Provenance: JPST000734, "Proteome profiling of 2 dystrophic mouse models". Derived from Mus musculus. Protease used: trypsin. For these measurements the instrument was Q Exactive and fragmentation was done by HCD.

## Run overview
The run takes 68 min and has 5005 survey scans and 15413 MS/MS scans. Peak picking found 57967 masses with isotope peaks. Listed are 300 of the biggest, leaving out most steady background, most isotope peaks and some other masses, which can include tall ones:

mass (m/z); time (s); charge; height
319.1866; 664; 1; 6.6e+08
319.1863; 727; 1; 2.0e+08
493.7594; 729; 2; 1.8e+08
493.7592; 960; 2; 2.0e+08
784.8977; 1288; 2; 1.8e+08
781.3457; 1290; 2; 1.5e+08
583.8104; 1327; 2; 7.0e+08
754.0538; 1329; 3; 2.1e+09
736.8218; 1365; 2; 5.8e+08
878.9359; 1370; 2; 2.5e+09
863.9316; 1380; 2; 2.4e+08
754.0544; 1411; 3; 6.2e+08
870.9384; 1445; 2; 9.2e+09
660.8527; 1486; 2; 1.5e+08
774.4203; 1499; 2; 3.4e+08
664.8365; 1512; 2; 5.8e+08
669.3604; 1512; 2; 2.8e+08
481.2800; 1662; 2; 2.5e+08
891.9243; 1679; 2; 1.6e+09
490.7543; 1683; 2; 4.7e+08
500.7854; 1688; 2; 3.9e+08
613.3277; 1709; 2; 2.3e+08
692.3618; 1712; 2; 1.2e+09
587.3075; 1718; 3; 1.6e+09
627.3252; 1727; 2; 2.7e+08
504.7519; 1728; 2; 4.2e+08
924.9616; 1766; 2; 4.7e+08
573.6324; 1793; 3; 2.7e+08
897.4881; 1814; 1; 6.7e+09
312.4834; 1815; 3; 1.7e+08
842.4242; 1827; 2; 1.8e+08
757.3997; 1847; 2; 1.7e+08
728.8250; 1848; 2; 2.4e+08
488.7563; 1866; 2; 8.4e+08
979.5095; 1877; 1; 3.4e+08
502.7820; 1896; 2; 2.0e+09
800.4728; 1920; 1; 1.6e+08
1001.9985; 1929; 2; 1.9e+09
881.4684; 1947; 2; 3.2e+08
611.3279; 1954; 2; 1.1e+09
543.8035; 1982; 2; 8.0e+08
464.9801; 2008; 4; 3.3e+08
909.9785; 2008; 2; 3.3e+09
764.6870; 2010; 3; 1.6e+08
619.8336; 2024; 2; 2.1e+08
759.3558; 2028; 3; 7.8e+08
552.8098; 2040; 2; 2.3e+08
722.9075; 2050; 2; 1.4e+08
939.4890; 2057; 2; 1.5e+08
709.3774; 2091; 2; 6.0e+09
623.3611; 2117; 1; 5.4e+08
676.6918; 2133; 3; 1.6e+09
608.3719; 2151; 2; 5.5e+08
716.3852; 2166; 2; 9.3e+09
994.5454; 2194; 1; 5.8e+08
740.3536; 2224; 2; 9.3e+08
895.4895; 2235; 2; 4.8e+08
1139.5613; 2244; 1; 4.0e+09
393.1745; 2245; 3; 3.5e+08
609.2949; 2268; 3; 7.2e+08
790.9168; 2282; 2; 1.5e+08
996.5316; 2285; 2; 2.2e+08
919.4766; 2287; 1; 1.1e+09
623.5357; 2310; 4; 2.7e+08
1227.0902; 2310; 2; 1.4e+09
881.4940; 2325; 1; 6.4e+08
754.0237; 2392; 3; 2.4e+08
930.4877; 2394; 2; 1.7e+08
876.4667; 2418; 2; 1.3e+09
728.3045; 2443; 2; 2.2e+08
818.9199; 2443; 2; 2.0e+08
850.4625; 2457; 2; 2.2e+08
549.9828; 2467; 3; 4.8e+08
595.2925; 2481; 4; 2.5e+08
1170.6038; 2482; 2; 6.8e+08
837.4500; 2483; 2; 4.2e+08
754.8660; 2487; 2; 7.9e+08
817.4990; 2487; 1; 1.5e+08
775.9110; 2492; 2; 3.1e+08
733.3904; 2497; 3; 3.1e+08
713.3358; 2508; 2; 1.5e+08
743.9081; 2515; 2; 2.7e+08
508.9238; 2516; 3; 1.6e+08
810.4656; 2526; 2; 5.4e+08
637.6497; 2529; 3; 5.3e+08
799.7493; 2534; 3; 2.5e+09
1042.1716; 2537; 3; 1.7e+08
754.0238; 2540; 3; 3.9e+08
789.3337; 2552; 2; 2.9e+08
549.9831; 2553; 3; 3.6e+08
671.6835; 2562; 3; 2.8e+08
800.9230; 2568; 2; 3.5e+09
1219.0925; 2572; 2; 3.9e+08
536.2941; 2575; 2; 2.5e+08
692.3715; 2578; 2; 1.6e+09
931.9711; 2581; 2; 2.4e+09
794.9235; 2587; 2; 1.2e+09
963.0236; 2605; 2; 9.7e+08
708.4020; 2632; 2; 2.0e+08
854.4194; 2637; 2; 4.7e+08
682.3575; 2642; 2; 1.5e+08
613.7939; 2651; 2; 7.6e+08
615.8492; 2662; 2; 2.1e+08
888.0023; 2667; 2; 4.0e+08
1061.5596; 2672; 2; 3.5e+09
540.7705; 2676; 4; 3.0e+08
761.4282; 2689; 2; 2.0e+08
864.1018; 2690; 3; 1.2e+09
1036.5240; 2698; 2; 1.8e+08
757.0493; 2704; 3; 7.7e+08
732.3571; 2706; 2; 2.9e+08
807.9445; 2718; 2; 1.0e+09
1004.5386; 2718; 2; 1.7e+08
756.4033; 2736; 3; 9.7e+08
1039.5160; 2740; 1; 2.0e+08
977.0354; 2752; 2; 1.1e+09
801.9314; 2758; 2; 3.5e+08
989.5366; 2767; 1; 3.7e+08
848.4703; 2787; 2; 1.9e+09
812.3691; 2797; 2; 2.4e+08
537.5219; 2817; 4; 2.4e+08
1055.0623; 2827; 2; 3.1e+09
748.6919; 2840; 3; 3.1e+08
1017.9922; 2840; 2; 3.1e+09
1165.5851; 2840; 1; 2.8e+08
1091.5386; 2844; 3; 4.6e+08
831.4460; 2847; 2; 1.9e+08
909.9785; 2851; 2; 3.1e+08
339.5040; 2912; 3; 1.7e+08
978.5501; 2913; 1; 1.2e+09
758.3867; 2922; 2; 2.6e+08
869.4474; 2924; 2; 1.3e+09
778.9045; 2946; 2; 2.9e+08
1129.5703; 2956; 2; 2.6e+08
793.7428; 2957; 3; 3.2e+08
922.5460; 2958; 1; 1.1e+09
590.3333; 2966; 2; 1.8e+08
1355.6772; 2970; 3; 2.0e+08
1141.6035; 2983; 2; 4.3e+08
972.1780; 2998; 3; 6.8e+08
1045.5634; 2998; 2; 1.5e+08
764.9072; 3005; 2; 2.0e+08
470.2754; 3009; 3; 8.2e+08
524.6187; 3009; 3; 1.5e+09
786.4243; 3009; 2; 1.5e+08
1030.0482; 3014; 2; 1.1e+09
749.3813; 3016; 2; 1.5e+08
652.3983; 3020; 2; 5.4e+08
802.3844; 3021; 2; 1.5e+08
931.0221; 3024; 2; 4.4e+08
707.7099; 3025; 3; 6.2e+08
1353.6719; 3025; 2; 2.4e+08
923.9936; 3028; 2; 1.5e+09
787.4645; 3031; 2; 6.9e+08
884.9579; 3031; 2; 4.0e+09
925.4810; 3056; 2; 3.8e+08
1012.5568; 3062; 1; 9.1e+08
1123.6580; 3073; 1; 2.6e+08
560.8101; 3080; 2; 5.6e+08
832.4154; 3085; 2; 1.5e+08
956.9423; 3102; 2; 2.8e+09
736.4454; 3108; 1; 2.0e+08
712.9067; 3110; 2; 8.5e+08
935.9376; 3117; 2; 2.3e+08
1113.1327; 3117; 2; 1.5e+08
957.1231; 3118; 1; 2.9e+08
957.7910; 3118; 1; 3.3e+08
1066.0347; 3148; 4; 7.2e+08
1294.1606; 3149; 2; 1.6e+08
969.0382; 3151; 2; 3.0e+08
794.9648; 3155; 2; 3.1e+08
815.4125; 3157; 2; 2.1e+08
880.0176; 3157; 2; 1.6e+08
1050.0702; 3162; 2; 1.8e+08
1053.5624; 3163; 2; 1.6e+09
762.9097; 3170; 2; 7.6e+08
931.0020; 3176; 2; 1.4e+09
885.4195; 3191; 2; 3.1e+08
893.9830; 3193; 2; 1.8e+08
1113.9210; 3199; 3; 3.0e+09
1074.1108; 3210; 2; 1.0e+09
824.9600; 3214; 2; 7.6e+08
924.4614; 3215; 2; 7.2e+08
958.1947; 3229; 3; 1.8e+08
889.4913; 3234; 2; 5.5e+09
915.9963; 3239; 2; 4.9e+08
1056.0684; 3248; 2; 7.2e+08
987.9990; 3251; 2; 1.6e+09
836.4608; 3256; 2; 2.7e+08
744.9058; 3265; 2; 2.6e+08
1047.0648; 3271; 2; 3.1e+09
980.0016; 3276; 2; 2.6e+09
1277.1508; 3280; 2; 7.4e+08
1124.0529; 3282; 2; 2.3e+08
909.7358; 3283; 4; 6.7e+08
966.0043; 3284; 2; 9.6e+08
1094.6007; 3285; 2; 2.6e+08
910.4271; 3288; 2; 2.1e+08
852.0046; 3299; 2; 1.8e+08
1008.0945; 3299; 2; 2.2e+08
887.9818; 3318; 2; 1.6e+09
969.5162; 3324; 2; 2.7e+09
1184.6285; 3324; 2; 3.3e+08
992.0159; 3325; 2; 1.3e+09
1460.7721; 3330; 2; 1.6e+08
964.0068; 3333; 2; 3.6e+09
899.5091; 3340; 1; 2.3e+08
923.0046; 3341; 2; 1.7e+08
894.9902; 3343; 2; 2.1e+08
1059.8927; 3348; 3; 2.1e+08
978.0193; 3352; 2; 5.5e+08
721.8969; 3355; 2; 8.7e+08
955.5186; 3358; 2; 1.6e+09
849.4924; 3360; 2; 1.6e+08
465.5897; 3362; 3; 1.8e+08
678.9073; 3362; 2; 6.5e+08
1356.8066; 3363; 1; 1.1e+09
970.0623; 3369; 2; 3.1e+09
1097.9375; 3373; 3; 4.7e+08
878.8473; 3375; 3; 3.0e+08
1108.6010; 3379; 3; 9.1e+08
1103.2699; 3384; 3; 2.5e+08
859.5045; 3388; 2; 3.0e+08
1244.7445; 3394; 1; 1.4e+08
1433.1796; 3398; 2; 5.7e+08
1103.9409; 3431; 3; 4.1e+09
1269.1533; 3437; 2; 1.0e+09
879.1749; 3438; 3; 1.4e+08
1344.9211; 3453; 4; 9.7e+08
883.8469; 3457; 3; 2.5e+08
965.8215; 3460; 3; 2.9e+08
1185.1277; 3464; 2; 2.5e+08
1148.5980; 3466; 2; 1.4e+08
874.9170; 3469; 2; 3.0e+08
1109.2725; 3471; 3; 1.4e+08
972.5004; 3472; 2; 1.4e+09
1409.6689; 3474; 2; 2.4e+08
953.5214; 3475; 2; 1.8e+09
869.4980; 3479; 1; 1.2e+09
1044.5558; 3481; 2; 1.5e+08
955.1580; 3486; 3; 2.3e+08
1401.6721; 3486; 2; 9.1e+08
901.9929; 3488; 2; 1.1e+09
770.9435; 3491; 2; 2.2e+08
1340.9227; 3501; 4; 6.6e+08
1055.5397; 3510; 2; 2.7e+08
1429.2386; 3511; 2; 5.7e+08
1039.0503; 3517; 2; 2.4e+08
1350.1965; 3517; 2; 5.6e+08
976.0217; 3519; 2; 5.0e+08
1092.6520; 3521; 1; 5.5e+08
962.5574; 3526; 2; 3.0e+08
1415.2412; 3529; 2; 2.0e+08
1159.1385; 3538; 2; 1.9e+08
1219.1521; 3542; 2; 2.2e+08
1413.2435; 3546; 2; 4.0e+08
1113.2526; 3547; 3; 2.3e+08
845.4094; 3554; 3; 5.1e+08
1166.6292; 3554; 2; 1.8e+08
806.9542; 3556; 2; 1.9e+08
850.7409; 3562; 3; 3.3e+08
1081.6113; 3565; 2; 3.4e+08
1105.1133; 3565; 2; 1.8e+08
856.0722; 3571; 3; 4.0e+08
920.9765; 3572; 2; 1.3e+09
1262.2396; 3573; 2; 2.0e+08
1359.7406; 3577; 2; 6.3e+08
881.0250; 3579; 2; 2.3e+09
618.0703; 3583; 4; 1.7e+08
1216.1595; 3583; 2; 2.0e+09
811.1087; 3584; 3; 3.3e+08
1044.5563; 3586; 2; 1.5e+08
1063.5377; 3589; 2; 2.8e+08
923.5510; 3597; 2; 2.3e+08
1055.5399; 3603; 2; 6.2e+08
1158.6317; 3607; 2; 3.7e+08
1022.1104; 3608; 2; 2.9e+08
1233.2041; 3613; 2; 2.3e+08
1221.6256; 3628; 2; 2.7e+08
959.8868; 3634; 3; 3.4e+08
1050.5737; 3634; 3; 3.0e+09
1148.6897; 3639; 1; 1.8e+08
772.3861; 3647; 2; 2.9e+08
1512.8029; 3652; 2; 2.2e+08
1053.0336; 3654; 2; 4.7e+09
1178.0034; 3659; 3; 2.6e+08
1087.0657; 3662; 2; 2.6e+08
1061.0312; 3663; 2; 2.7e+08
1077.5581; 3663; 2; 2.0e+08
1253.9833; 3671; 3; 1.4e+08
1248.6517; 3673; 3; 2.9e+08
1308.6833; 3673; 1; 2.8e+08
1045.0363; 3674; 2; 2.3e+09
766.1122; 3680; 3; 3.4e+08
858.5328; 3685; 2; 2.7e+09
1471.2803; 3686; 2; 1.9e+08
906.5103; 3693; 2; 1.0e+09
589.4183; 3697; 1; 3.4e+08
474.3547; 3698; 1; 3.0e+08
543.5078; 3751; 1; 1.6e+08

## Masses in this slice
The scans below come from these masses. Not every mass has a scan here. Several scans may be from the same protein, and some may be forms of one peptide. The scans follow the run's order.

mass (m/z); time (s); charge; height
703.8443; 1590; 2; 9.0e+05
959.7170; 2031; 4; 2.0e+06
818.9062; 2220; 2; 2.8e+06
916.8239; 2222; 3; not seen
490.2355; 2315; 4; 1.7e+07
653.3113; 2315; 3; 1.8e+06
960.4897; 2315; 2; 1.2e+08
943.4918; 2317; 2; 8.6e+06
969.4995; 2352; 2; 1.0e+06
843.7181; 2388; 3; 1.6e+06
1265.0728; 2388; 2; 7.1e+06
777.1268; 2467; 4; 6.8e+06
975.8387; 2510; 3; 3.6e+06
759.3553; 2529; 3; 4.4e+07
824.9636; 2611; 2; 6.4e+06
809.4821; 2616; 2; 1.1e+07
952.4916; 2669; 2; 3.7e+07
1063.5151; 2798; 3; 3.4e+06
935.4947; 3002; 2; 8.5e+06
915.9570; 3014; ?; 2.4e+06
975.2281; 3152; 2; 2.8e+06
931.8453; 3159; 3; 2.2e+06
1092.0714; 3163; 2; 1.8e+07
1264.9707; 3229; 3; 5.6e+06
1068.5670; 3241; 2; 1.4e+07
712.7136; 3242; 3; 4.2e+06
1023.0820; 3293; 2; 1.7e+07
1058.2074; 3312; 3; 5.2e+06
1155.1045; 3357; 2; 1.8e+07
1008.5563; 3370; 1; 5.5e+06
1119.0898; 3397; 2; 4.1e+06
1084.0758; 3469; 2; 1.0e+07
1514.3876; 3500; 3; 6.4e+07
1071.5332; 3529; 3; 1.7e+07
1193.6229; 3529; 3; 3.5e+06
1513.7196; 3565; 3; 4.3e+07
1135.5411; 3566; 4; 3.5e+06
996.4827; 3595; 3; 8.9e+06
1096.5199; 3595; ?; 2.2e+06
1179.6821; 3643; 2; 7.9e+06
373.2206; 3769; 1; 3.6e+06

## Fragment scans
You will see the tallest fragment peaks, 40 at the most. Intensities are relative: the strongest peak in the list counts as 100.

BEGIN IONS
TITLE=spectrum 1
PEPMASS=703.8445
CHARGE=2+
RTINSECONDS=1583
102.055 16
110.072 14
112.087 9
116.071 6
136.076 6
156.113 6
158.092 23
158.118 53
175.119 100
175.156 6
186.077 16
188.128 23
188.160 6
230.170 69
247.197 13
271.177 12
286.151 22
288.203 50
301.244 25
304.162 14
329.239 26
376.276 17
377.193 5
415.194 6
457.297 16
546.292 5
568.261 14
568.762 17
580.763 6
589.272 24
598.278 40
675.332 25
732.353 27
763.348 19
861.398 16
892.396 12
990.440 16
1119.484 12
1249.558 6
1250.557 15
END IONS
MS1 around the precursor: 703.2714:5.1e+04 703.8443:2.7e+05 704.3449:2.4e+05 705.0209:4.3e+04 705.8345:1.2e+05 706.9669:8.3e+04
Peak identities:
mz,ion
102.055,imm E
112.087,imm R-NH3
158.092,y1-NH3
175.119,y1
230.170,intact tag
271.177,y2-NH3
288.203,y2
301.244,a1
329.239,b1
457.297,b2
546.292,y4
675.332,y5
732.353,b4
861.398,b5
990.440,b6
1119.484,b7
Best match: (tmt)-VQC(cam)DEEELR
Est. probability: 0.99

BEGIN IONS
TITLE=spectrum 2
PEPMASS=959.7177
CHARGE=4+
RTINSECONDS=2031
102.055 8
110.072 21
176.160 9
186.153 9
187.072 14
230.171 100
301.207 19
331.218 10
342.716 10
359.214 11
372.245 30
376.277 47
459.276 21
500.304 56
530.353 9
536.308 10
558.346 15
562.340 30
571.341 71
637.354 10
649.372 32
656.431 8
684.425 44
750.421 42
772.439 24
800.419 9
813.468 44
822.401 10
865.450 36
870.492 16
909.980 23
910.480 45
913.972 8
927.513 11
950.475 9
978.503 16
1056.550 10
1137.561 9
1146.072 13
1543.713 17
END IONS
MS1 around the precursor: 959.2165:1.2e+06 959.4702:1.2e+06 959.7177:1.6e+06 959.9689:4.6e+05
Peak identities:
mz,ion
102.055,imm E
110.072,imm H
187.072,internal-EG
230.171,intact tag
301.207,b1
372.245,b2
376.277,y1
500.304,b3
562.340,y3
571.341,b4
649.372,y4
656.431,a5
684.425,b5
750.421,y5
813.468,b6
865.450,y6
870.492,b7
910.480,b8-NH3
927.513,b8
1056.550,b9
1137.561,y17-NH3^2
1146.072,y17^2
1543.713,b14
Best match: (tmt)-AAQALEGGEEADGDPTHSK(tmt)DC(cam)NGSLDTSGEK(tmt) isolated at M+2
Est. probability: 0.99

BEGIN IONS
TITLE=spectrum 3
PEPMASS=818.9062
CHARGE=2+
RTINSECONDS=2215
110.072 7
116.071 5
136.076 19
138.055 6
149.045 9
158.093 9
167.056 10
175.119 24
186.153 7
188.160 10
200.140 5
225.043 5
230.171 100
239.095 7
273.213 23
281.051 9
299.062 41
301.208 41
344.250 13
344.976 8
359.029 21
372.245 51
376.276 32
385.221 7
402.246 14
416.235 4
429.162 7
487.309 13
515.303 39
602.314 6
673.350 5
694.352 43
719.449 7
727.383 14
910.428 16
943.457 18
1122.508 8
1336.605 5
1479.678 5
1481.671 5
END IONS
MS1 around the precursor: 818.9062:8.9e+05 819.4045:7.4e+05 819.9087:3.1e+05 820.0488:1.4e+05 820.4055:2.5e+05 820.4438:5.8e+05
Peak identities:
mz,ion
136.076,imm Y
158.093,y1-NH3
175.119,y1
230.171,intact tag
273.213,a1
301.208,b1
344.250,a2
372.245,b2
385.221,y3-NH3
402.246,y3
429.162,internal-PDTD
487.309,a3
515.303,b3
694.352,y5
727.383,b5
910.428,y7
943.457,b7
1122.508,y9
1336.605,y11
Best match: (tmt)-AAE(me)PDTDYENLR
Est. probability: 0.90

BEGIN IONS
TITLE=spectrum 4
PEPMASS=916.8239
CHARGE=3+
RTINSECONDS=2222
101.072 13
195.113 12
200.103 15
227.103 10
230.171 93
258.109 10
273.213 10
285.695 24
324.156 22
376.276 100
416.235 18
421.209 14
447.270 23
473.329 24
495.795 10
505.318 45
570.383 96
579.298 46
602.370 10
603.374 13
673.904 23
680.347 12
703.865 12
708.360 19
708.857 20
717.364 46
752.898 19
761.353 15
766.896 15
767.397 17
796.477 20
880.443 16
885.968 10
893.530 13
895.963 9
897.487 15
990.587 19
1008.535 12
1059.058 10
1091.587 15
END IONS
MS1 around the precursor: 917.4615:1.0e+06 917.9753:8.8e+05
Peak identities:
mz,ion
195.113,internal-PP
227.103,internal-PE
230.171,intact tag
273.213,a1
285.695,y3^2
324.156,internal-PEP
376.276,y1
416.235,b2
421.209,internal-PEPP
447.270,y6^2
473.329,y2
495.795,y7^2
570.383,y3
708.360,b9-H2O^2
708.857,b9-H2O^2 isotope
717.364,b9^2
761.353,b5
766.896,b10^2
767.397,b10^2 isotope
796.477,y5
893.530,y6
990.587,y7
Best match: (tmt)-ADTEN(deam)GEK(tmt)EVPEPPPEPPK(tmt)
Est. probability: 0.95

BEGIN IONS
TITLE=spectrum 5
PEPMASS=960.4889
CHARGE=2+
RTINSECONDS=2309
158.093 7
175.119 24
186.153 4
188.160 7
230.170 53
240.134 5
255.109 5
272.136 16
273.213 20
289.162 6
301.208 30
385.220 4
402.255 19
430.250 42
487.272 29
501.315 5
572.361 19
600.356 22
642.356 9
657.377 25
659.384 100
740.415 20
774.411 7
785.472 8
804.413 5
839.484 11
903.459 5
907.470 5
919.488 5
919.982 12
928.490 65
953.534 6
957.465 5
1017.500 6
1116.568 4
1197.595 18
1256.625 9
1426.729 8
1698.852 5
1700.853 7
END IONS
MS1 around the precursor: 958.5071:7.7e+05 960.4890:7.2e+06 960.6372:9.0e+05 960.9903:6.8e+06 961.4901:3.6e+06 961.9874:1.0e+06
Peak identities:
mz,ion
158.093,y1-NH3
175.119,y1
230.170,intact tag
272.136,y2-NH3
273.213,a1
289.162,y2
301.208,b1
385.220,y3-NH3
402.255,a2
430.250,b2
487.272,b3
501.315,y4
572.361,a4
600.356,b4
642.356,y6-NH3
657.377,b5
659.384,y6
740.415,b6-CH4SO
774.411,y7
804.413,b6
839.484,b7-CH4SO
903.459,y8
928.490,parent-CH4SO^2
1017.500,y9
1116.568,y10
1197.595,b10-CH4SO
1256.625,y12-CH4SO
1426.729,y14-CH4SO
Best match: (tmt)-AEGLGM(ox)VNEDGTVINR
Est. probability: 0.99

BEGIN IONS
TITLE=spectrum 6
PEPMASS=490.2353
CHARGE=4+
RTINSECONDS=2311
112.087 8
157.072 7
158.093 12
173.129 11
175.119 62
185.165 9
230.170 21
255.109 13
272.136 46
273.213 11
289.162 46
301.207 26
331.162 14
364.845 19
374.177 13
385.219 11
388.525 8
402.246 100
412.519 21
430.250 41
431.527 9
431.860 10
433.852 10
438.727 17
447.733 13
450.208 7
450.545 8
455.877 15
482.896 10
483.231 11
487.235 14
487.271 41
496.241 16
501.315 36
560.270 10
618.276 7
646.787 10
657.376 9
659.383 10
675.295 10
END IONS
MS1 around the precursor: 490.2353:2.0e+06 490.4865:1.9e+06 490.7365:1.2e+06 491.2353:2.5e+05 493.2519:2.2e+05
Compared with scan 5, the neutral mass is about 37.95 Da heavier. The peaks in common include scan 5's b1, b2, b3, b5, y1, y2, y4 and y6.
Peak identities:
mz,ion
112.087,imm R-NH3
158.093,y1-NH3
175.119,y1
230.170,intact tag
272.136,y2-NH3
273.213,a1
289.162,y2
301.207,b1
385.219,y3-NH3
402.246,y3
430.250,b2
487.271,b3
501.315,y4
657.376,b5
659.383,y6
Best match: (tmt)-AEGLGM(ox)VNEDGTVINR + a potassium ion in place of a proton (+37.956 Da) (site open)
Est. probability: 0.90

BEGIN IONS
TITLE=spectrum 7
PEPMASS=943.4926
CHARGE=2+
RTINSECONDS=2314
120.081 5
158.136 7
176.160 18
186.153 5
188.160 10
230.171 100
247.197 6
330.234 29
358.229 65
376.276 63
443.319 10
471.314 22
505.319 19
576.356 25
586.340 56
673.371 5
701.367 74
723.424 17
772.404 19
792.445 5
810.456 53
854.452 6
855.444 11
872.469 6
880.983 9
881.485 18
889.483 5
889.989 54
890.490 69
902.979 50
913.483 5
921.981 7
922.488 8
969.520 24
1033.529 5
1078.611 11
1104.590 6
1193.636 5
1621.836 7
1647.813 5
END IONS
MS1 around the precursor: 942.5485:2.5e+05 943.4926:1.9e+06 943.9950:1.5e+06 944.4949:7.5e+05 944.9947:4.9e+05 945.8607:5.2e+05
Peak identities:
mz,ion
120.081,imm F
230.171,intact tag
330.234,a1
358.229,b1
376.276,y1
443.319,a2
471.314,b2
505.319,y2
576.356,y3
586.340,b3
673.371,a4
701.367,b4
723.424,y4
772.404,b5
792.445,y5-H2O
810.456,y5
855.444,b6-CH4SO
Best match: (tmt)-QIDDAM(ox)RSFAEK(tmt) isolated at M+1
Est. probability: 0.90

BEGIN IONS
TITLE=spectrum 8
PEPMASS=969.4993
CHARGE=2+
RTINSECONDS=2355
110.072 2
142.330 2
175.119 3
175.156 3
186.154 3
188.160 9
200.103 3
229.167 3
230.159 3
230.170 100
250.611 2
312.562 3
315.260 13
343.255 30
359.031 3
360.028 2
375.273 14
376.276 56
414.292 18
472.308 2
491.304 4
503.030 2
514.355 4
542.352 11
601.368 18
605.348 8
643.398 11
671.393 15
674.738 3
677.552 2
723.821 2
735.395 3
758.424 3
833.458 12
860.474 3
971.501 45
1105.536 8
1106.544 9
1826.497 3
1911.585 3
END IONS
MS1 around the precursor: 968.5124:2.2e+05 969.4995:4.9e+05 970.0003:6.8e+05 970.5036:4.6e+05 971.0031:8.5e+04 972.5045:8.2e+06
Peak identities:
mz,ion
200.103,internal-AQ
230.170,intact tag
315.260,a1
343.255,b1
376.276,y1
414.292,b2
491.304,y2
514.355,a3
542.352,b3
605.348,y3
643.398,a4
671.393,b4
758.424,b5
833.458,y5
1105.536,b8
1106.544,b8 isotope
Best match: (tmt)-LAQESTMDVENDK(tmt)
Est. probability: 0.99

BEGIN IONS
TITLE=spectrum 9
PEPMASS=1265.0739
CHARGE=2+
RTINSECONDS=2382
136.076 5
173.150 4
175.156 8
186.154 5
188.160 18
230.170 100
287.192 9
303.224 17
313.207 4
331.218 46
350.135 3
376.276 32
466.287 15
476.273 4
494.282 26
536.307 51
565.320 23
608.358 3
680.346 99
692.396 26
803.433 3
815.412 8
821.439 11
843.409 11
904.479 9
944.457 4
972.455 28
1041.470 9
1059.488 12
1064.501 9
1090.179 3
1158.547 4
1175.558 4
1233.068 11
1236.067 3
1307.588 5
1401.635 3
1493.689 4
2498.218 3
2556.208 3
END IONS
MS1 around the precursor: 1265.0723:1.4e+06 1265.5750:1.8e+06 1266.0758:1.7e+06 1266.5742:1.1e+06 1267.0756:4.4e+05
Peak identities:
mz,ion
136.076,imm Y
230.170,intact tag
303.224,a1
331.218,b1
350.135,internal-YAD
376.276,y1
466.287,a2
476.273,b2-H2O
494.282,b2
536.307,y2
565.320,b3
680.346,b4
692.396,y4
803.433,y5-H2O
815.412,a5
821.439,y5
843.409,b5
904.479,y6-CH4SO
944.457,a6
972.455,b6
1041.470,b7-H2O
1059.488,b7
1064.501,y7-CH4SO
1158.547,b8
1233.068,parent-CH4SO^2
1307.588,y9-CH4SO
1401.635,b10
1493.689,y11-CH4SO
Best match: (tmt)-TYADYESVNEC(cam)M(ox)EGVC(cam)K(tmt)
Est. probability: 0.99

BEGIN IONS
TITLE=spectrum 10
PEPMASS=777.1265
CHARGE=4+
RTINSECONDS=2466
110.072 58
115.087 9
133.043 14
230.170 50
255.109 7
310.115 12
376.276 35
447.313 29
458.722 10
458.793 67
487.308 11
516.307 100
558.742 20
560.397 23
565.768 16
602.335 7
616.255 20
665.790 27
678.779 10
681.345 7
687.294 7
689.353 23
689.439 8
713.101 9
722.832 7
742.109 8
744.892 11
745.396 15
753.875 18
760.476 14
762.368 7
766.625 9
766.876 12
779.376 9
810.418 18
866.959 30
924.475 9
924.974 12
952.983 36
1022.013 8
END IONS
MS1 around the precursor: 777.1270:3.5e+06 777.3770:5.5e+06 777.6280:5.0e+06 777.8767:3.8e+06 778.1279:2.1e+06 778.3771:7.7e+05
Peak identities:
mz,ion
133.043,imm C(cam)
230.170,intact tag
376.276,y1
487.308,y2-NH3
602.335,y8^2
713.101,y22^4
810.418,y12^2
Best match: QQC(cam)LREEQVNNSTVSEAEQEELQK(tmt)
Est. probability: 0.60

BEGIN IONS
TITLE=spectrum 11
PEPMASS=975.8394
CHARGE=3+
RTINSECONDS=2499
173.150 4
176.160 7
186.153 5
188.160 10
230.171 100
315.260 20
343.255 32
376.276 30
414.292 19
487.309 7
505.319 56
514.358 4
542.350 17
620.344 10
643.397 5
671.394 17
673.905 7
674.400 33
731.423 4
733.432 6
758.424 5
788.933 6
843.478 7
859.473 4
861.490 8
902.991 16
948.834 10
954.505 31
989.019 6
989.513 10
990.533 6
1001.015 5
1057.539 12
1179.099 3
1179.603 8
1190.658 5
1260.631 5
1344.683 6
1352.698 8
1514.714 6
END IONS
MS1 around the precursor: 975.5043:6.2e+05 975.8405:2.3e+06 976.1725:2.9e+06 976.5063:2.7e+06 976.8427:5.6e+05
Relative to scan 8, the neutral mass is about 987.51 Da heavier. The peaks in common include that scan's b1, b2, b3, b4, b5 and y1.
Peak identities:
mz,ion
230.171,intact tag
315.260,a1
343.255,b1
376.276,y1
414.292,b2
487.309,y2-H2O
505.319,y2
514.358,a3
542.350,b3
620.344,y3
643.397,a4
671.394,b4
674.400,y7^2
733.432,y4
758.424,b5
788.933,y9^2
843.478,y5-H2O
859.473,b6
861.490,y5
902.991,y11^2
954.505,parent-CH4SO^3
990.533,y6
1057.539,b8-CH4SO
1514.714,b12-CH4SO
Best match: (tmt)-LAQESTM(ox)DVENDK(tmt)Q(deam)QLDEK(tmt)
Est. probability: 0.80
Alternatives: (tmt)-LAQESTM(ox)DVEN(deam)DK(tmt)QQLDEK(tmt) (0.15)

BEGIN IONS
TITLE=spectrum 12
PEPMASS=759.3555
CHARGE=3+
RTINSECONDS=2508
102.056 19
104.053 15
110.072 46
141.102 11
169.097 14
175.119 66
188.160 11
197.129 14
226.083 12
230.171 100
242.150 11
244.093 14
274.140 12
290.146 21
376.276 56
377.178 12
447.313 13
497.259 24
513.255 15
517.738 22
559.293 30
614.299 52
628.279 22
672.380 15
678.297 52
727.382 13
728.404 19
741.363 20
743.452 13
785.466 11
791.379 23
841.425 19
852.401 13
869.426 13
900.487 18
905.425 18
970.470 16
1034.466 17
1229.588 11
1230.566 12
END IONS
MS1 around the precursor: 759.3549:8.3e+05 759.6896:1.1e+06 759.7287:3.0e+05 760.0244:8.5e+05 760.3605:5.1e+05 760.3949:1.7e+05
Peak identities:
mz,ion
102.056,imm E
104.053,imm M
110.072,imm H
175.119,y1
230.171,intact tag
290.146,y2
377.178,y3
614.299,b4-CH4SO
628.279,y5
678.297,b4
727.382,b5-CH4SO
741.363,y6
791.379,b5
841.425,b6-CH4SO
852.401,y7-NH3
869.426,y7
905.425,b6
970.470,b7-CH4SO
1034.466,b7
Best match: (tmt)-M(ox)EGDLNEMEIQLNHSN(deam)R
Est. probability: 0.95
Alternatives: (tmt)-M(ox)EGDLNEMEIQLN(deam)HSNR (0.05)

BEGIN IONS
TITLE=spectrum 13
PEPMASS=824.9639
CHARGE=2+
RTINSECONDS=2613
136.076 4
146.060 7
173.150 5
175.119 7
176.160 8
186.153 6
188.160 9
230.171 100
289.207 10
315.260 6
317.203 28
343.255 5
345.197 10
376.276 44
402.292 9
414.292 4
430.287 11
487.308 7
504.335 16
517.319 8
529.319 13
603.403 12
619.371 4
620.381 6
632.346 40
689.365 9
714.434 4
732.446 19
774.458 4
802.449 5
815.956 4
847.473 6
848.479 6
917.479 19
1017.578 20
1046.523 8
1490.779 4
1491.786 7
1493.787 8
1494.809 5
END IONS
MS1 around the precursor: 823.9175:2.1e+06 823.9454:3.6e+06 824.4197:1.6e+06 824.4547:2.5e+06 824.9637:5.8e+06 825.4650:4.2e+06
Peak identities:
mz,ion
230.171,intact tag
289.207,a1
317.203,b1
376.276,y1
402.292,a2
430.287,b2
487.308,y2-NH3
504.335,y2
517.319,b3
603.403,y3
632.346,b4
689.365,b5
714.434,y4-H2O
732.446,y4
774.458,a6
802.449,b6
815.956,parent-H2O^2
847.473,y5
848.479,y5 isotope
917.479,b7
1017.578,y7
1046.523,b8
Best match: (tmt)-SLSDGLDEVQK(tmt)
Est. probability: 0.99

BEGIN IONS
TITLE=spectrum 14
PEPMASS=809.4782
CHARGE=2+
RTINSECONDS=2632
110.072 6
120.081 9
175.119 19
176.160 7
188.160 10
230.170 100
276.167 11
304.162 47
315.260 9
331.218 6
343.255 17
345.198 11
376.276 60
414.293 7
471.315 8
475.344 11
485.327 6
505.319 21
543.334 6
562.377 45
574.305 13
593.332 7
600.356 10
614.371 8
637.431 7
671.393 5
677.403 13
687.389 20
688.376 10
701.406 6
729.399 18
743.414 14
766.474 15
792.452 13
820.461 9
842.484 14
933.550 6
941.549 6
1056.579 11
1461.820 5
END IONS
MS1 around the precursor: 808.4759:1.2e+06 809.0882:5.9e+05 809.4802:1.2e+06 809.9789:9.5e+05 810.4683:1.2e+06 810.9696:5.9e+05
Peak identities:
mz,ion
230.170,intact tag
315.260,a1
343.255,b1
376.276,y1
471.315,b2
475.344,y2
562.377,y3
600.356,b3
677.403,y4
701.406,a4
729.399,b4
842.484,b5
941.549,b6
1056.579,b7
Best match: (tmt)-LQEEIVN(deam)SVK(tmt)
Est. probability: 0.99

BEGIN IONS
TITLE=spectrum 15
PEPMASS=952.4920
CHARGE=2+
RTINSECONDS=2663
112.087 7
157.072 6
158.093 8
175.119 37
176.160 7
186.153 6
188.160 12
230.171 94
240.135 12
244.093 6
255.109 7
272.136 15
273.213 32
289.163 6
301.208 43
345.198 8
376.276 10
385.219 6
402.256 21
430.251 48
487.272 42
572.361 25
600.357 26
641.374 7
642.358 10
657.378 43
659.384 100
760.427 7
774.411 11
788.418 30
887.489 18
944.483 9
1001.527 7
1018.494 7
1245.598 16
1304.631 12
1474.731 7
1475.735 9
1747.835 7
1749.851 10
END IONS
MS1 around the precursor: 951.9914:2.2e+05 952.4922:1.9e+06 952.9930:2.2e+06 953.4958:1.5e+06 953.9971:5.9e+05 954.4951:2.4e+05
Against scan 5, the neutral mass is about 15.99 Da lighter. The peaks in common include scan 5's b2, b3, b4, b5, y1, y2, y6 and y7. Moved by the same mass: that scan's b6 to 788.418.
Peak identities:
mz,ion
112.087,imm R-NH3
158.093,y1-NH3
175.119,y1
230.171,intact tag
244.093,internal-NE
272.136,y2-NH3
273.213,a1
289.163,y2
301.208,b1
385.219,y3-NH3
402.256,a2
430.251,b2
487.272,b3
572.361,a4
600.357,b4
641.374,y6-H2O
642.358,y6-NH3
657.378,b5
659.384,y6
760.427,a6
774.411,y7
788.418,b6
887.489,b7
1001.527,b8
1245.598,b10
1304.631,y12
1474.731,y14
1475.735,y14 isotope
Best match: (tmt)-AEGLGMVNEDGTVINR
Est. probability: 0.99

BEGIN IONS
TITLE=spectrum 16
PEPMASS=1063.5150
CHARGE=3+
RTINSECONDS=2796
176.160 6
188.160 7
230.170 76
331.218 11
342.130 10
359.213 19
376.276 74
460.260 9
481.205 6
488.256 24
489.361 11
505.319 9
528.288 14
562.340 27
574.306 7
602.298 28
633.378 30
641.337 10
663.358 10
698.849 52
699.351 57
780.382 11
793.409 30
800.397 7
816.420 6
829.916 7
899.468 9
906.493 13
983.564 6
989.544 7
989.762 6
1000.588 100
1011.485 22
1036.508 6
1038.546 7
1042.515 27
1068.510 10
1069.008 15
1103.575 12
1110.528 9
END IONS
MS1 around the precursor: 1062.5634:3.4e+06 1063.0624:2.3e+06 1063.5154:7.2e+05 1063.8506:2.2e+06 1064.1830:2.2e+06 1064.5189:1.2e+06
Peak identities:
mz,ion
230.170,intact tag
331.218,a1
342.130,internal-PED
359.213,b1
376.276,y1
460.260,a2
488.256,b2
505.319,y2
528.288,b7^2
562.340,y3
574.306,a3
602.298,b3
633.378,y4
641.337,b9^2
698.849,b10^2
699.351,b4
780.382,b11^2
793.409,y5
800.397,b5
829.916,b12^2
899.468,b6
906.493,y6
1011.485,b15^2
1036.508,y7-NH3
1038.546,b7-NH3
1068.510,b16^2
1069.008,b16^2 isotope
1103.575,y8-CH4SO
Best match: (tmt)-EENPTVRPEDYVFTDNM(ox)IC(cam)AGEK(tmt)
Est. probability: 0.99

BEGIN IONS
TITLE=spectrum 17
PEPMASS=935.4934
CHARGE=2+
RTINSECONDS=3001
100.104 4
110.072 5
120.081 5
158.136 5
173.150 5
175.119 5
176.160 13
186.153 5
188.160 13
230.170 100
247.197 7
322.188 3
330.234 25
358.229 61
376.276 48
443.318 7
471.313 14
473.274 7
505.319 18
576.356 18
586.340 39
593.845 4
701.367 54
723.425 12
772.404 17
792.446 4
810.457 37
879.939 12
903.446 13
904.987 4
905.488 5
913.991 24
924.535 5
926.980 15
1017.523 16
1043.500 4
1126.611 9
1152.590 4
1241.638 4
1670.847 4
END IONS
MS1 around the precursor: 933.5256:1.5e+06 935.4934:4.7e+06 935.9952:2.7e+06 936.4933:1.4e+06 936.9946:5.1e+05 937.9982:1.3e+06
Peak identities:
mz,ion
120.081,imm F
230.170,intact tag
330.234,a1
358.229,b1
376.276,y1
443.318,a2
471.313,b2
505.319,y2
576.356,y3
586.340,b3
701.367,b4
723.425,y4
772.404,b5
792.446,y5-H2O
810.457,y5
903.446,b6
Best match: (tmt)-QIDDAMRSFAEK(tmt) isolated at M+1
Est. probability: 0.90

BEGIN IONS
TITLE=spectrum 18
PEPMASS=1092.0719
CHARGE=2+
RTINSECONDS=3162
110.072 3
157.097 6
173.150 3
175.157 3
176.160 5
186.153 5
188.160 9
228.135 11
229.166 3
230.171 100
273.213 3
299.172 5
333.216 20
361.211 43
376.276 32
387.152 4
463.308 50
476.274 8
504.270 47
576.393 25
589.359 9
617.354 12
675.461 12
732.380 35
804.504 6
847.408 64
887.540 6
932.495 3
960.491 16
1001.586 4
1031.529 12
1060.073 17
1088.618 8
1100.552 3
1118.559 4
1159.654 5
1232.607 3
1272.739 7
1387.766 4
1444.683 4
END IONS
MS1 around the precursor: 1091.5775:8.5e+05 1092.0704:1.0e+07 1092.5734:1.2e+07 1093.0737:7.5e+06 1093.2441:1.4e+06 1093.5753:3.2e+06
Peak identities:
mz,ion
230.171,intact tag
333.216,a1
361.211,b1
376.276,y1
463.308,y2
476.274,a2
504.270,b2
576.393,y3
589.359,a3
617.354,b3
675.461,y4
732.380,b4
804.504,y5
847.408,b5
887.540,y6-CH4SO
932.495,a6
960.491,b6
1001.586,y7-CH4SO
1031.529,b7
1060.073,parent-CH4SO^2
1088.618,y8-CH4SO
1100.552,b8-H2O
1118.559,b8
1159.654,y9-CH4SO
1232.607,b9
1272.739,y10-CH4SO
1387.766,y11-CH4SO
1444.683,b11-CH4SO
Best match: (tmt)-ME(me)IDDLASNM(ox)EVISK(tmt)
Est. probability: 0.90

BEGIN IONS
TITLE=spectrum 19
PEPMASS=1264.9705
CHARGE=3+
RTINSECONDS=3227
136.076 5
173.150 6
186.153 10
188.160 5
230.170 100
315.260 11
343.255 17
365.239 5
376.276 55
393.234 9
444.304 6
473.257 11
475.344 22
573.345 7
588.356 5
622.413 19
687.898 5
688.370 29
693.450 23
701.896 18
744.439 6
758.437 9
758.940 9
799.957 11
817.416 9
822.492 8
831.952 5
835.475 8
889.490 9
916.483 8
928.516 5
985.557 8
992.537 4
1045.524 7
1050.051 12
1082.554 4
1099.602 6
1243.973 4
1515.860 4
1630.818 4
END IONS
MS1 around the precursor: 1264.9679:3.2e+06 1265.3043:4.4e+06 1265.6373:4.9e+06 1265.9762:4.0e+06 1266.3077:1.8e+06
Peak identities:
mz,ion
136.076,imm Y
230.170,intact tag
315.260,a1
343.255,b1
376.276,y1
444.304,b2
475.344,y2
573.345,b3
622.413,y3
688.370,b4
693.450,y4
701.896,b8^2
758.437,b9^2
758.940,b9^2 isotope
817.416,b5
822.492,y5
831.952,b10^2
916.483,b6
985.557,y6
1045.524,b7
1099.602,y7
1515.860,b9
1630.818,y12
Best match: (tmt)-LTEDEVEK(tmt)LM(ox)AGQEDSNGC(cam)INYEAFVK(tmt)
Est. probability: 0.99

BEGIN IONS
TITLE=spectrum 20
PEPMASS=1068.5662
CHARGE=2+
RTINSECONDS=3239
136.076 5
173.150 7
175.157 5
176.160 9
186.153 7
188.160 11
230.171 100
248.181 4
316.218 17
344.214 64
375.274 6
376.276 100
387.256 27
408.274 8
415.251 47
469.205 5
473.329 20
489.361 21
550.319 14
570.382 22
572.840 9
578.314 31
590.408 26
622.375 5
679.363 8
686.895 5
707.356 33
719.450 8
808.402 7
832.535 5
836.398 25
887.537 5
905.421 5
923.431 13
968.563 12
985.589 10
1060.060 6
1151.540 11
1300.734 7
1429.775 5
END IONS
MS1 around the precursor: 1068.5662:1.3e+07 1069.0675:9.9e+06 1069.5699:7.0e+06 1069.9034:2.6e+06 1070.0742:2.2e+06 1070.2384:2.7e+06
Peak identities:
mz,ion
136.076,imm Y
230.171,intact tag
316.218,a1
344.214,b1
376.276,y1
387.256,a2
415.251,b2
469.205,internal-SLDH(ox)
489.361,y2
550.319,a3
578.314,b3
590.408,y3
679.363,a4
707.356,b4
719.450,y4
808.402,a5
832.535,y5
836.398,b5
905.421,b6-H2O
923.431,b6
968.563,y6-NH3
985.589,y6
1060.060,parent-NH3^2
1151.540,b8
1300.734,y9
1429.775,y10
Best match: (tmt)-NAYEESLDH(ox)LETLK(tmt)
Est. probability: 0.90

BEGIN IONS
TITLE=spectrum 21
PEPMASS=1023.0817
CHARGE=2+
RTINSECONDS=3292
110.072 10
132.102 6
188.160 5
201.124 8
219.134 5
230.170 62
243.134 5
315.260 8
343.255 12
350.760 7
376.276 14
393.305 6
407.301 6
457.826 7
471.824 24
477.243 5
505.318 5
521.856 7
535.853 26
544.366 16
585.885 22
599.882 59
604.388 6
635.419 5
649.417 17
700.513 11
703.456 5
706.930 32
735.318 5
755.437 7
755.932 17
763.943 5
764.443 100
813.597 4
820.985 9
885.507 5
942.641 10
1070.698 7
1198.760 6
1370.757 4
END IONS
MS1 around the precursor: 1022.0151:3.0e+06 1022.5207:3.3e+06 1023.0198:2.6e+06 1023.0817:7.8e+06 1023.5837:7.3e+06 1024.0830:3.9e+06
Peak identities:
mz,ion
132.102,y1
201.124,y2-H2O
219.134,y2
230.170,intact tag
243.134,internal-LE
315.260,a1
343.255,b1
649.417,b7^2
700.513,b2
706.930,b8^2
755.437,b9-H2O^2
755.932,b9-NH3^2
764.443,b9^2
813.597,b3
820.985,b10^2
885.507,b11^2
942.641,b4
1070.698,b5
1198.760,b6
Best match: (tmt)-IK(tmt)LEQQVDDLEGSL
Est. probability: 0.99

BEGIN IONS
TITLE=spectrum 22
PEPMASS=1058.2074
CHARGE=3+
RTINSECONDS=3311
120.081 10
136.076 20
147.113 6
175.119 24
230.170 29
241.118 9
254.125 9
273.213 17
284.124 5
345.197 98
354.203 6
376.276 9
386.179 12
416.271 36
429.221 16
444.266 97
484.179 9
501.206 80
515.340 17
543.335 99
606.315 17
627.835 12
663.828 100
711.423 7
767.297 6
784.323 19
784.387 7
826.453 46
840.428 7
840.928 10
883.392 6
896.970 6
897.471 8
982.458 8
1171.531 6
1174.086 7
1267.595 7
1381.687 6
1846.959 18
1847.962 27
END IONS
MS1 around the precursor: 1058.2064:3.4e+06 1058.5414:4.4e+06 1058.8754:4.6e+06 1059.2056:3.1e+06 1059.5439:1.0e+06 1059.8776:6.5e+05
Peak identities:
mz,ion
136.076,imm Y
175.119,y1
230.170,intact tag
241.118,internal-PE(me)
284.124,internal-PAD
345.197,b1
354.203,internal-PE(me)I
386.179,internal-DNR
416.271,a2
444.266,b2
501.206,internal-DNRD
515.340,a3
543.335,b3
606.315,b9^2
663.828,b10^2
711.423,b5
826.453,b6
840.428,b13^2
840.928,b13^2 isotope
896.970,b14^2
897.471,b14^2 isotope
1174.086,y19^2
1267.595,y10
1846.959,y15
1847.962,y15 isotope
Best match: (tmt)-DVVPADNRDDPE(me)IILNTTTYYYSVR
Est. probability: 0.40

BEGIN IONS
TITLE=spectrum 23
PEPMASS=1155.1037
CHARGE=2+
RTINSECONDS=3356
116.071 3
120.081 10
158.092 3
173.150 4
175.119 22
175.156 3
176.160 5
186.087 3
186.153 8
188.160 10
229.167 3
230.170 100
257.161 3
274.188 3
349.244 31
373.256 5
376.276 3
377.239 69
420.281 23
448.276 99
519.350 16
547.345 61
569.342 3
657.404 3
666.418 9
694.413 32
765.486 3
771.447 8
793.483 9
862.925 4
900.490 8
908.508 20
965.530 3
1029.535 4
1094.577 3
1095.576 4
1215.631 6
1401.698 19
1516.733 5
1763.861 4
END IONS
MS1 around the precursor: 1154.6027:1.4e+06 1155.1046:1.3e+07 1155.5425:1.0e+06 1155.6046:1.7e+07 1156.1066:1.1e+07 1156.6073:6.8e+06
Peak identities:
mz,ion
120.081,imm F
158.092,y1-NH3
175.119,y1
186.087,internal-NA
230.170,intact tag
257.161,y2-NH3
274.188,y2
349.244,a1
373.256,y3
377.239,b1
420.281,a2
448.276,b2
519.350,a3
547.345,b3
569.342,y5-NH3
657.404,y6
666.418,a4
694.413,b4
765.486,a5
771.447,y7
793.483,b5
900.490,y8
908.508,b6
965.530,b7
1029.535,y9
1094.577,b8
1095.576,b8 isotope
1215.631,y11
1401.698,y13
1516.733,y14
Best match: (tmt)-FAVFVN(deam)GESVEENANVVVR
Est. probability: 0.99

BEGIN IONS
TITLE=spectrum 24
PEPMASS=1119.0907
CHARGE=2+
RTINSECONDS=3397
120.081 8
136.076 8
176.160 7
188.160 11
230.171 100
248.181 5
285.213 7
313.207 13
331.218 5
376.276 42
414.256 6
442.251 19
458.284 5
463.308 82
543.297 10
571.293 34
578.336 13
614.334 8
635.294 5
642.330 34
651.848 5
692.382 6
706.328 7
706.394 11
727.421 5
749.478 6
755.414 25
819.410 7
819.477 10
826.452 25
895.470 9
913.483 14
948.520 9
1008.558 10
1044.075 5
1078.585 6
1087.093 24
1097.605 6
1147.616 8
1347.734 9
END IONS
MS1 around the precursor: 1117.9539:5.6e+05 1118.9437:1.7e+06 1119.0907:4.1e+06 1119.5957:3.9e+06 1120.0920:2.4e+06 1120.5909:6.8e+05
Peak identities:
mz,ion
230.171,intact tag
376.276,y1
442.251,b2-CH4SO
463.308,y2
571.293,b3-CH4SO
578.336,y3
635.294,b3
642.330,b4-CH4SO
706.328,b4
706.394,y4
755.414,b5-CH4SO
819.410,b5
819.477,y5
826.452,b6-CH4SO
913.483,b7-CH4SO
948.520,y6
1087.093,parent-CH4SO^2
1097.605,b9-CH4SO
1147.616,y8
1347.734,y10
Best match: (tmt)-M(ox)EEALASLAQELQDSK(tmt)
Est. probability: 0.99

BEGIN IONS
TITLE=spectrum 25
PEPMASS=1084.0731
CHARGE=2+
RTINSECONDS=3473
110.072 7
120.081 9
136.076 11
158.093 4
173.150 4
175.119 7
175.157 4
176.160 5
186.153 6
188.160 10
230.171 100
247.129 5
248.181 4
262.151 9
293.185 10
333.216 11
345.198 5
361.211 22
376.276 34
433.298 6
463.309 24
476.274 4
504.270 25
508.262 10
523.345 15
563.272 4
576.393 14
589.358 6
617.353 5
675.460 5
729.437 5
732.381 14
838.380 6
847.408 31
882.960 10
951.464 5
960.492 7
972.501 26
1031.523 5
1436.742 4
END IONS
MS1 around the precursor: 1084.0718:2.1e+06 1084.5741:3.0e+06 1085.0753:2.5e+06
Relative to scan 18, the neutral mass is about 16.00 Da lighter. The peaks in common include that scan's b4, b5, b6, b7, y1, y2, y3 and y4.
Peak identities:
mz,ion
230.171,intact tag
333.216,a1
361.211,b1
376.276,y1
463.309,y2
476.274,a2
504.270,b2
576.393,y3
589.358,a3
617.353,b3
675.460,y4
732.381,b4
847.408,b5
960.492,b6
1031.523,b7
Best match: (tmt)-ME(me)IDDLASNMEVISK(tmt)
Est. probability: 0.90

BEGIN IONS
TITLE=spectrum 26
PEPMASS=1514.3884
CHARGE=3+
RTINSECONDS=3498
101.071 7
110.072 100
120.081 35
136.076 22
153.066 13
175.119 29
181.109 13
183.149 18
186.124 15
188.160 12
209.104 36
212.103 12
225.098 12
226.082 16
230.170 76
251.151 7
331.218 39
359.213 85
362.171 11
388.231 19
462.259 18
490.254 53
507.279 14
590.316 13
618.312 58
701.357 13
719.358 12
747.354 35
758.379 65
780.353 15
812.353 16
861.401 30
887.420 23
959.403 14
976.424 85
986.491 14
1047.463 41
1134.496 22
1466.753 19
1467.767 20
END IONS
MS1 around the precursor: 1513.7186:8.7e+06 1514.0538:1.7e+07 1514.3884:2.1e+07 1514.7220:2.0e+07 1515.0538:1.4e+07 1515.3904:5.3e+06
Peak identities:
mz,ion
101.071,imm Q
110.072,imm H
120.081,imm F
136.076,imm Y
175.119,y1
181.109,internal-HA-CO
209.104,internal-HA
230.170,intact tag
251.151,internal-LH
331.218,a1
359.213,b1
362.171,internal-VFD
388.231,y3
462.259,a2
490.254,b2
590.316,a3
618.312,b3
701.357,y6
719.358,a4
747.354,b4
758.379,y7
861.401,b5
887.420,y8
959.403,b6-NH3
976.424,b6
986.491,y9
1047.463,b7
1134.496,b8
1466.753,y14
1467.767,y14 isotope
Best match: (tmt)-EMQENDASM(ox)QNVVFDYLHATAFQGTPLAQAVEGPSENVR isolated at M+2
Est. probability: 0.75
Alternatives: (tmt)-EMQENDASM(ox)QN(deam)VVFDYLHATAFQGTPLAQAVEGPSENVR isolated at M+1 (0.05)

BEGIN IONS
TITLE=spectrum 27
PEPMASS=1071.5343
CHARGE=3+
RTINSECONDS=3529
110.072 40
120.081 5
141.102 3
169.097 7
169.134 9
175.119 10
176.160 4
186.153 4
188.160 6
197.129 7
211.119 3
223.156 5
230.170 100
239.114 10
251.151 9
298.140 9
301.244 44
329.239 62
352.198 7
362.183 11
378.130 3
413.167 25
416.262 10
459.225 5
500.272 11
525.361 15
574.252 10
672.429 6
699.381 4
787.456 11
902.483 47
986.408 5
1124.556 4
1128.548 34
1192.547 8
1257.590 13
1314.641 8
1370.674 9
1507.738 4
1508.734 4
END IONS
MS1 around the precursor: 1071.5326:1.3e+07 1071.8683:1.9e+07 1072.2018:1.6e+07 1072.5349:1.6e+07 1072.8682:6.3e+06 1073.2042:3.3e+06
Peak identities:
mz,ion
110.072,imm H
120.081,imm F
141.102,internal-PA-CO
169.097,internal-PA
169.134,internal-PV-CO
175.119,y1
197.129,internal-PV
211.119,internal-TH-CO
223.156,internal-HL-CO
230.170,intact tag
239.114,internal-TH
251.151,internal-HL
298.140,internal-PAE
301.244,a1
329.239,b1
352.198,internal-LTH
378.130,internal-FDD
413.167,internal-DPAE
416.262,y4
459.225,internal-PVFD
525.361,b3
574.252,internal-PVFDD
672.429,b4
699.381,y7-CH4SO
787.456,b5
902.483,b6
1128.548,y11-CH4SO
1192.547,y11
1257.590,y12-CH4SO
1314.641,b10
1370.674,y13-CH4SO
1507.738,y14-CH4SO
1508.734,y14-CH4SO isotope
Best match: (tmt)-VPVFDDPAEDLLTHLEPTC(cam)AAM(ox)EAAVR
Est. probability: 0.90

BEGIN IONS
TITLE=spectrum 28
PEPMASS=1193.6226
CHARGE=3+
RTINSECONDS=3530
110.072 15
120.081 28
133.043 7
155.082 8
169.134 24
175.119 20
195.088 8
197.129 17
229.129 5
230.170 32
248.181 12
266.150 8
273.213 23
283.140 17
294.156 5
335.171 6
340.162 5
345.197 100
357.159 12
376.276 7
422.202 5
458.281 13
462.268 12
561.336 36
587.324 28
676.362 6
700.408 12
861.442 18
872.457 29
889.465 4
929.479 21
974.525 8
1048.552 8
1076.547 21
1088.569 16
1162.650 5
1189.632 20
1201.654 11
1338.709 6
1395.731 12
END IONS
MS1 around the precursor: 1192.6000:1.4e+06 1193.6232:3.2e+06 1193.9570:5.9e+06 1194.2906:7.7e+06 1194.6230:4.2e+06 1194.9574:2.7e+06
Peak identities:
mz,ion
110.072,imm H
120.081,imm F
133.043,imm C(cam)
155.082,internal-GP
169.134,internal-PV-CO
175.119,y1
195.088,internal-GH
197.129,internal-PV
230.170,intact tag
283.140,internal-PGQ
294.156,internal-VGH
340.162,internal-GPGQ
345.197,b1
357.159,internal-PVC(cam)
458.281,b2
462.268,y4
561.336,y5
587.324,b3
676.362,y6
700.408,b4
861.442,y8
872.457,b6
929.479,b7
974.525,y9
1048.552,a8
1076.547,b8
1088.569,y10
1189.632,b9
1201.654,y11
1338.709,y12
1395.731,y13
Best match: (tmt)-DIEIGDGFLPVC(cam)SLGPGQVGHLNLGQDVSSLR
Est. probability: 0.99

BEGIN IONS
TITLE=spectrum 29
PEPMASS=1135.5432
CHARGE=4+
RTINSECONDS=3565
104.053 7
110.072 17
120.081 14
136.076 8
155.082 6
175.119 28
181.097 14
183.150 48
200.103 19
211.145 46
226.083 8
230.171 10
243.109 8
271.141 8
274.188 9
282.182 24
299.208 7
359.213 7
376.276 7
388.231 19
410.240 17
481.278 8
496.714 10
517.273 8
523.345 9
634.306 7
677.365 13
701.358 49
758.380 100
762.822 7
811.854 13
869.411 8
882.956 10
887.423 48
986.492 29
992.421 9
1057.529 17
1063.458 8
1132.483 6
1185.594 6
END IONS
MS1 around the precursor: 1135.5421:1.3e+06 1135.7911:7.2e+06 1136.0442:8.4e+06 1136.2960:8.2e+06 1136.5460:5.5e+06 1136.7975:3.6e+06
Peak identities:
mz,ion
104.053,imm M
110.072,imm H
120.081,imm F
136.076,imm Y
155.082,internal-GP
175.119,y1
183.150,internal-PL-CO
200.103,internal-AQ
211.145,internal-PL
230.171,intact tag
243.109,internal-QN
271.141,internal-AQA
274.188,y2
282.182,internal-PLA
359.213,b1
388.231,y3
410.240,internal-PLAQ
481.278,internal-PLAQA
517.273,y4
634.306,b3
701.358,y6
758.380,y7
869.411,y8-H2O
887.423,y8
986.492,y9
992.421,b6
1057.529,y10
1063.458,b7
1132.483,b8-H2O
1185.594,y11
Best match: (tmt)-EM(ox)QENDASMQNVVFDYLHATAFQGTPLAQAVEGPSENVR
Est. probability: 0.90

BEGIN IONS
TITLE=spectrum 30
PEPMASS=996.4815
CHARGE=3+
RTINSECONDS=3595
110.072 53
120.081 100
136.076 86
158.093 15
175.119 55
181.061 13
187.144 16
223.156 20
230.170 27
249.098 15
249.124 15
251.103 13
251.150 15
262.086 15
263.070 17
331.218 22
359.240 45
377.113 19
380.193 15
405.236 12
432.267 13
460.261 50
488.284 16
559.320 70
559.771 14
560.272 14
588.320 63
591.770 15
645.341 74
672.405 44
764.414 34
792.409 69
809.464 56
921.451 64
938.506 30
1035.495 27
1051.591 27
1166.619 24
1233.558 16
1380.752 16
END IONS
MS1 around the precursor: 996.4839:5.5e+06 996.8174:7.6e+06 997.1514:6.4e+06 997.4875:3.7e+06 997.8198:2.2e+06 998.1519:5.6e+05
Peak identities:
mz,ion
110.072,imm H
120.081,imm F
136.076,imm Y
158.093,y1-NH3
175.119,y1
223.156,internal-HI-CO
230.170,intact tag
249.124,internal-FT
251.150,internal-HI
262.086,internal-NM(ox)
263.070,internal-M(ox)D
331.218,b1
359.240,y3
377.113,internal-NM(ox)D
380.193,internal-LEH
405.236,y7^2
432.267,a2
460.261,b2
488.284,y4
559.320,y5
588.320,b3
645.341,b4
672.405,y6
764.414,y13^2
792.409,b5
809.464,y7
921.451,b6
938.506,y8
1035.495,b7
1051.591,y9
1166.619,y10
1233.558,b9-CH4SO
1380.752,y12
Best match: (tmt)-TEQGFENM(ox)DYFTLDLEHIAEALR
Est. probability: 0.99

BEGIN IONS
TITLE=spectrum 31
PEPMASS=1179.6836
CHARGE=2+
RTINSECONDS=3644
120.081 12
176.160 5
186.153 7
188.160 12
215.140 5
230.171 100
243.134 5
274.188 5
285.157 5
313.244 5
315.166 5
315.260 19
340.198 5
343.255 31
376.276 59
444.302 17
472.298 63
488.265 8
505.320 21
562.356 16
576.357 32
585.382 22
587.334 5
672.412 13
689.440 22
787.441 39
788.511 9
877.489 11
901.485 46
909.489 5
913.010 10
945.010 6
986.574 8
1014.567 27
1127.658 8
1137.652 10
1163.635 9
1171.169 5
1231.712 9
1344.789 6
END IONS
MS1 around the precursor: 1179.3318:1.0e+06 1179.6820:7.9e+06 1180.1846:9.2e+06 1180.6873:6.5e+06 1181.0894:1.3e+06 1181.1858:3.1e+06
Peak identities:
mz,ion
215.140,internal-EL-CO
230.171,intact tag
243.134,internal-EL
315.166,internal-ISGG
315.260,a1
343.255,b1
376.276,y1
444.302,a2
472.298,b2
505.320,y2
576.357,y3
585.382,b3
672.412,b4
689.440,y4
787.441,b5
788.511,y5
901.485,b6
986.574,a7
1014.567,b7
1127.658,b8
1171.169,parent-NH3^2
1231.712,y10
1344.789,y11
Best match: (tmt)-LELSDNIISGGLEVLAEK(tmt)
Est. probability: 0.99

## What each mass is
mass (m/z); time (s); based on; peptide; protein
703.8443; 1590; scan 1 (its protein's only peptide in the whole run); (tmt)-VQC(cam)DEEELR; Dennd5a (rests on one peptide)
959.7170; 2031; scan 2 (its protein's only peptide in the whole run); (tmt)-AAQALEGGEEADGDPTHSK(tmt)DC(cam)NGSLDTSGEK(tmt) isolated at M+2; Scn4a (rests on one peptide)
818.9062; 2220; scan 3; (tmt)-AAE(me)PDTDYENLR; Ryr1
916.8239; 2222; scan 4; (tmt)-ADTEN(deam)GEK(tmt)EVPEPPPEPPK(tmt); Ryr1
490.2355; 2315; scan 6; (tmt)-AEGLGM(ox)VNEDGTVINR with a potassium ion in place of a proton (+37.956 Da); the site is not settled; Ryr1
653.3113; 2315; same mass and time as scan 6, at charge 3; (tmt)-AEGLGM(ox)VNEDGTVINR and a potassium ion in place of a proton (+37.956 Da), position not fixed by the fragments; Ryr1
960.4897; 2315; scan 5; (tmt)-AEGLGM(ox)VNEDGTVINR; Ryr1
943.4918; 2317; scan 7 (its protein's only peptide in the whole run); (tmt)-QIDDAM(ox)RSFAEK(tmt) isolated at M+1; Ampd1 (rests on one peptide)
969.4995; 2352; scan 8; (tmt)-LAQESTMDVENDK(tmt); Myh1
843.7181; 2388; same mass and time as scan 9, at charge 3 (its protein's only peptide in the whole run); (tmt)-TYADYESVNEC(cam)M(ox)EGVC(cam)K(tmt); Erh (rests on one peptide)
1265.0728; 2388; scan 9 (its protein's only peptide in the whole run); (tmt)-TYADYESVNEC(cam)M(ox)EGVC(cam)K(tmt); Erh (rests on one peptide)
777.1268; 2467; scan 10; QQC(cam)LREEQVNNSTVSEAEQEELQK(tmt) (uncertain); Fyco1, if the peptide is right
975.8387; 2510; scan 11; (tmt)-LAQESTM(ox)DVENDK(tmt)Q(deam)QLDEK(tmt) (site uncertain); Myh1
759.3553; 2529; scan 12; (tmt)-M(ox)EGDLNEMEIQLNHSN(deam)R (site uncertain); Myh1 (or a close relative)
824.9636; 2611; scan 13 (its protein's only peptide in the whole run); (tmt)-SLSDGLDEVQK(tmt); Mtx2 (rests on one peptide)
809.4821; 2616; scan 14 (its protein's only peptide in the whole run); (tmt)-LQEEIVN(deam)SVK(tmt); Abcb7 (rests on one peptide)
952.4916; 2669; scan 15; (tmt)-AEGLGMVNEDGTVINR; Ryr1
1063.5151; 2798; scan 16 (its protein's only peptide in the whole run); (tmt)-EENPTVRPEDYVFTDNM(ox)IC(cam)AGEK(tmt); C1s1 (rests on one peptide)
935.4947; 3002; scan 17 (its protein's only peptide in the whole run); (tmt)-QIDDAMRSFAEK(tmt) isolated at M+1; Ampd1 (rests on one peptide)
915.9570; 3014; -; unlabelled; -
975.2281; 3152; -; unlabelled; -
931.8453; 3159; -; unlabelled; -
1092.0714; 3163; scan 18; (tmt)-ME(me)IDDLASNM(ox)EVISK(tmt); Myh1
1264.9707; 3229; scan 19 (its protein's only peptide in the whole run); (tmt)-LTEDEVEK(tmt)LM(ox)AGQEDSNGC(cam)INYEAFVK(tmt); Myl3 (rests on one peptide)
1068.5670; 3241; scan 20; (tmt)-NAYEESLDH(ox)LETLK(tmt); Myh1
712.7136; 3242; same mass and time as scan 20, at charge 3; (tmt)-NAYEESLDH(ox)LETLK(tmt); Myh1
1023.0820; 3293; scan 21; (tmt)-IK(tmt)LEQQVDDLEGSL; Myh1 (or a close relative)
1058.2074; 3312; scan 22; (tmt)-DVVPADNRDDPE(me)IILNTTTYYYSVR (only a guess); Ryr1, if the peptide is right
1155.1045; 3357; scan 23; (tmt)-FAVFVN(deam)GESVEENANVVVR; Ryr1
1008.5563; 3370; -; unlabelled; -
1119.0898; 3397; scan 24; (tmt)-M(ox)EEALASLAQELQDSK(tmt); Fyco1
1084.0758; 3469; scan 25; (tmt)-ME(me)IDDLASNMEVISK(tmt); Myh1
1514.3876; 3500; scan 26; (tmt)-EMQENDASM(ox)QNVVFDYLHATAFQGTPLAQAVEGPSENVR isolated at M+2 (uncertain); Uqcrc1, if the peptide is right
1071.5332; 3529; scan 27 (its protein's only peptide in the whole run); (tmt)-VPVFDDPAEDLLTHLEPTC(cam)AAM(ox)EAAVR; Dusp28 (rests on one peptide)
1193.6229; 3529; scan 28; (tmt)-DIEIGDGFLPVC(cam)SLGPGQVGHLNLGQDVSSLR; Ryr1
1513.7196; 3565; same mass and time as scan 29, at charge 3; (tmt)-EM(ox)QENDASMQNVVFDYLHATAFQGTPLAQAVEGPSENVR; Uqcrc1
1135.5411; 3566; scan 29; (tmt)-EM(ox)QENDASMQNVVFDYLHATAFQGTPLAQAVEGPSENVR; Uqcrc1
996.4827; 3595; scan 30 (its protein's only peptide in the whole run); (tmt)-TEQGFENM(ox)DYFTLDLEHIAEALR; Trim63 (rests on one peptide)
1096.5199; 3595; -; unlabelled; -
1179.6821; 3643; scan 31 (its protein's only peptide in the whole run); (tmt)-LELSDNIISGGLEVLAEK(tmt); Anp32e (rests on one peptide)
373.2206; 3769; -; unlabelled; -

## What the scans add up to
- Scans 3, 4, 5, 6, 15, 23 and 28: 5 peptides of Ryanodine receptor 1 (Ryr1, E9PZQ0). These scans cover residues 1182-1213, 1326-1337, 2338-2356, 3856-3871 and 4499-4517 of its 5035 residues. Scan 22 may belong here too.
- Scans 8, 11, 12, 18, 20, 21 and 25: 6 peptides of Myosin-1 (Myh1, Q5SX40). These scans cover residues 1032-1045, 1068-1086, 1233-1247, 1493-1506 and 1625-1641 of its 1942 residues. 2 of the peptides could also come from a close relative.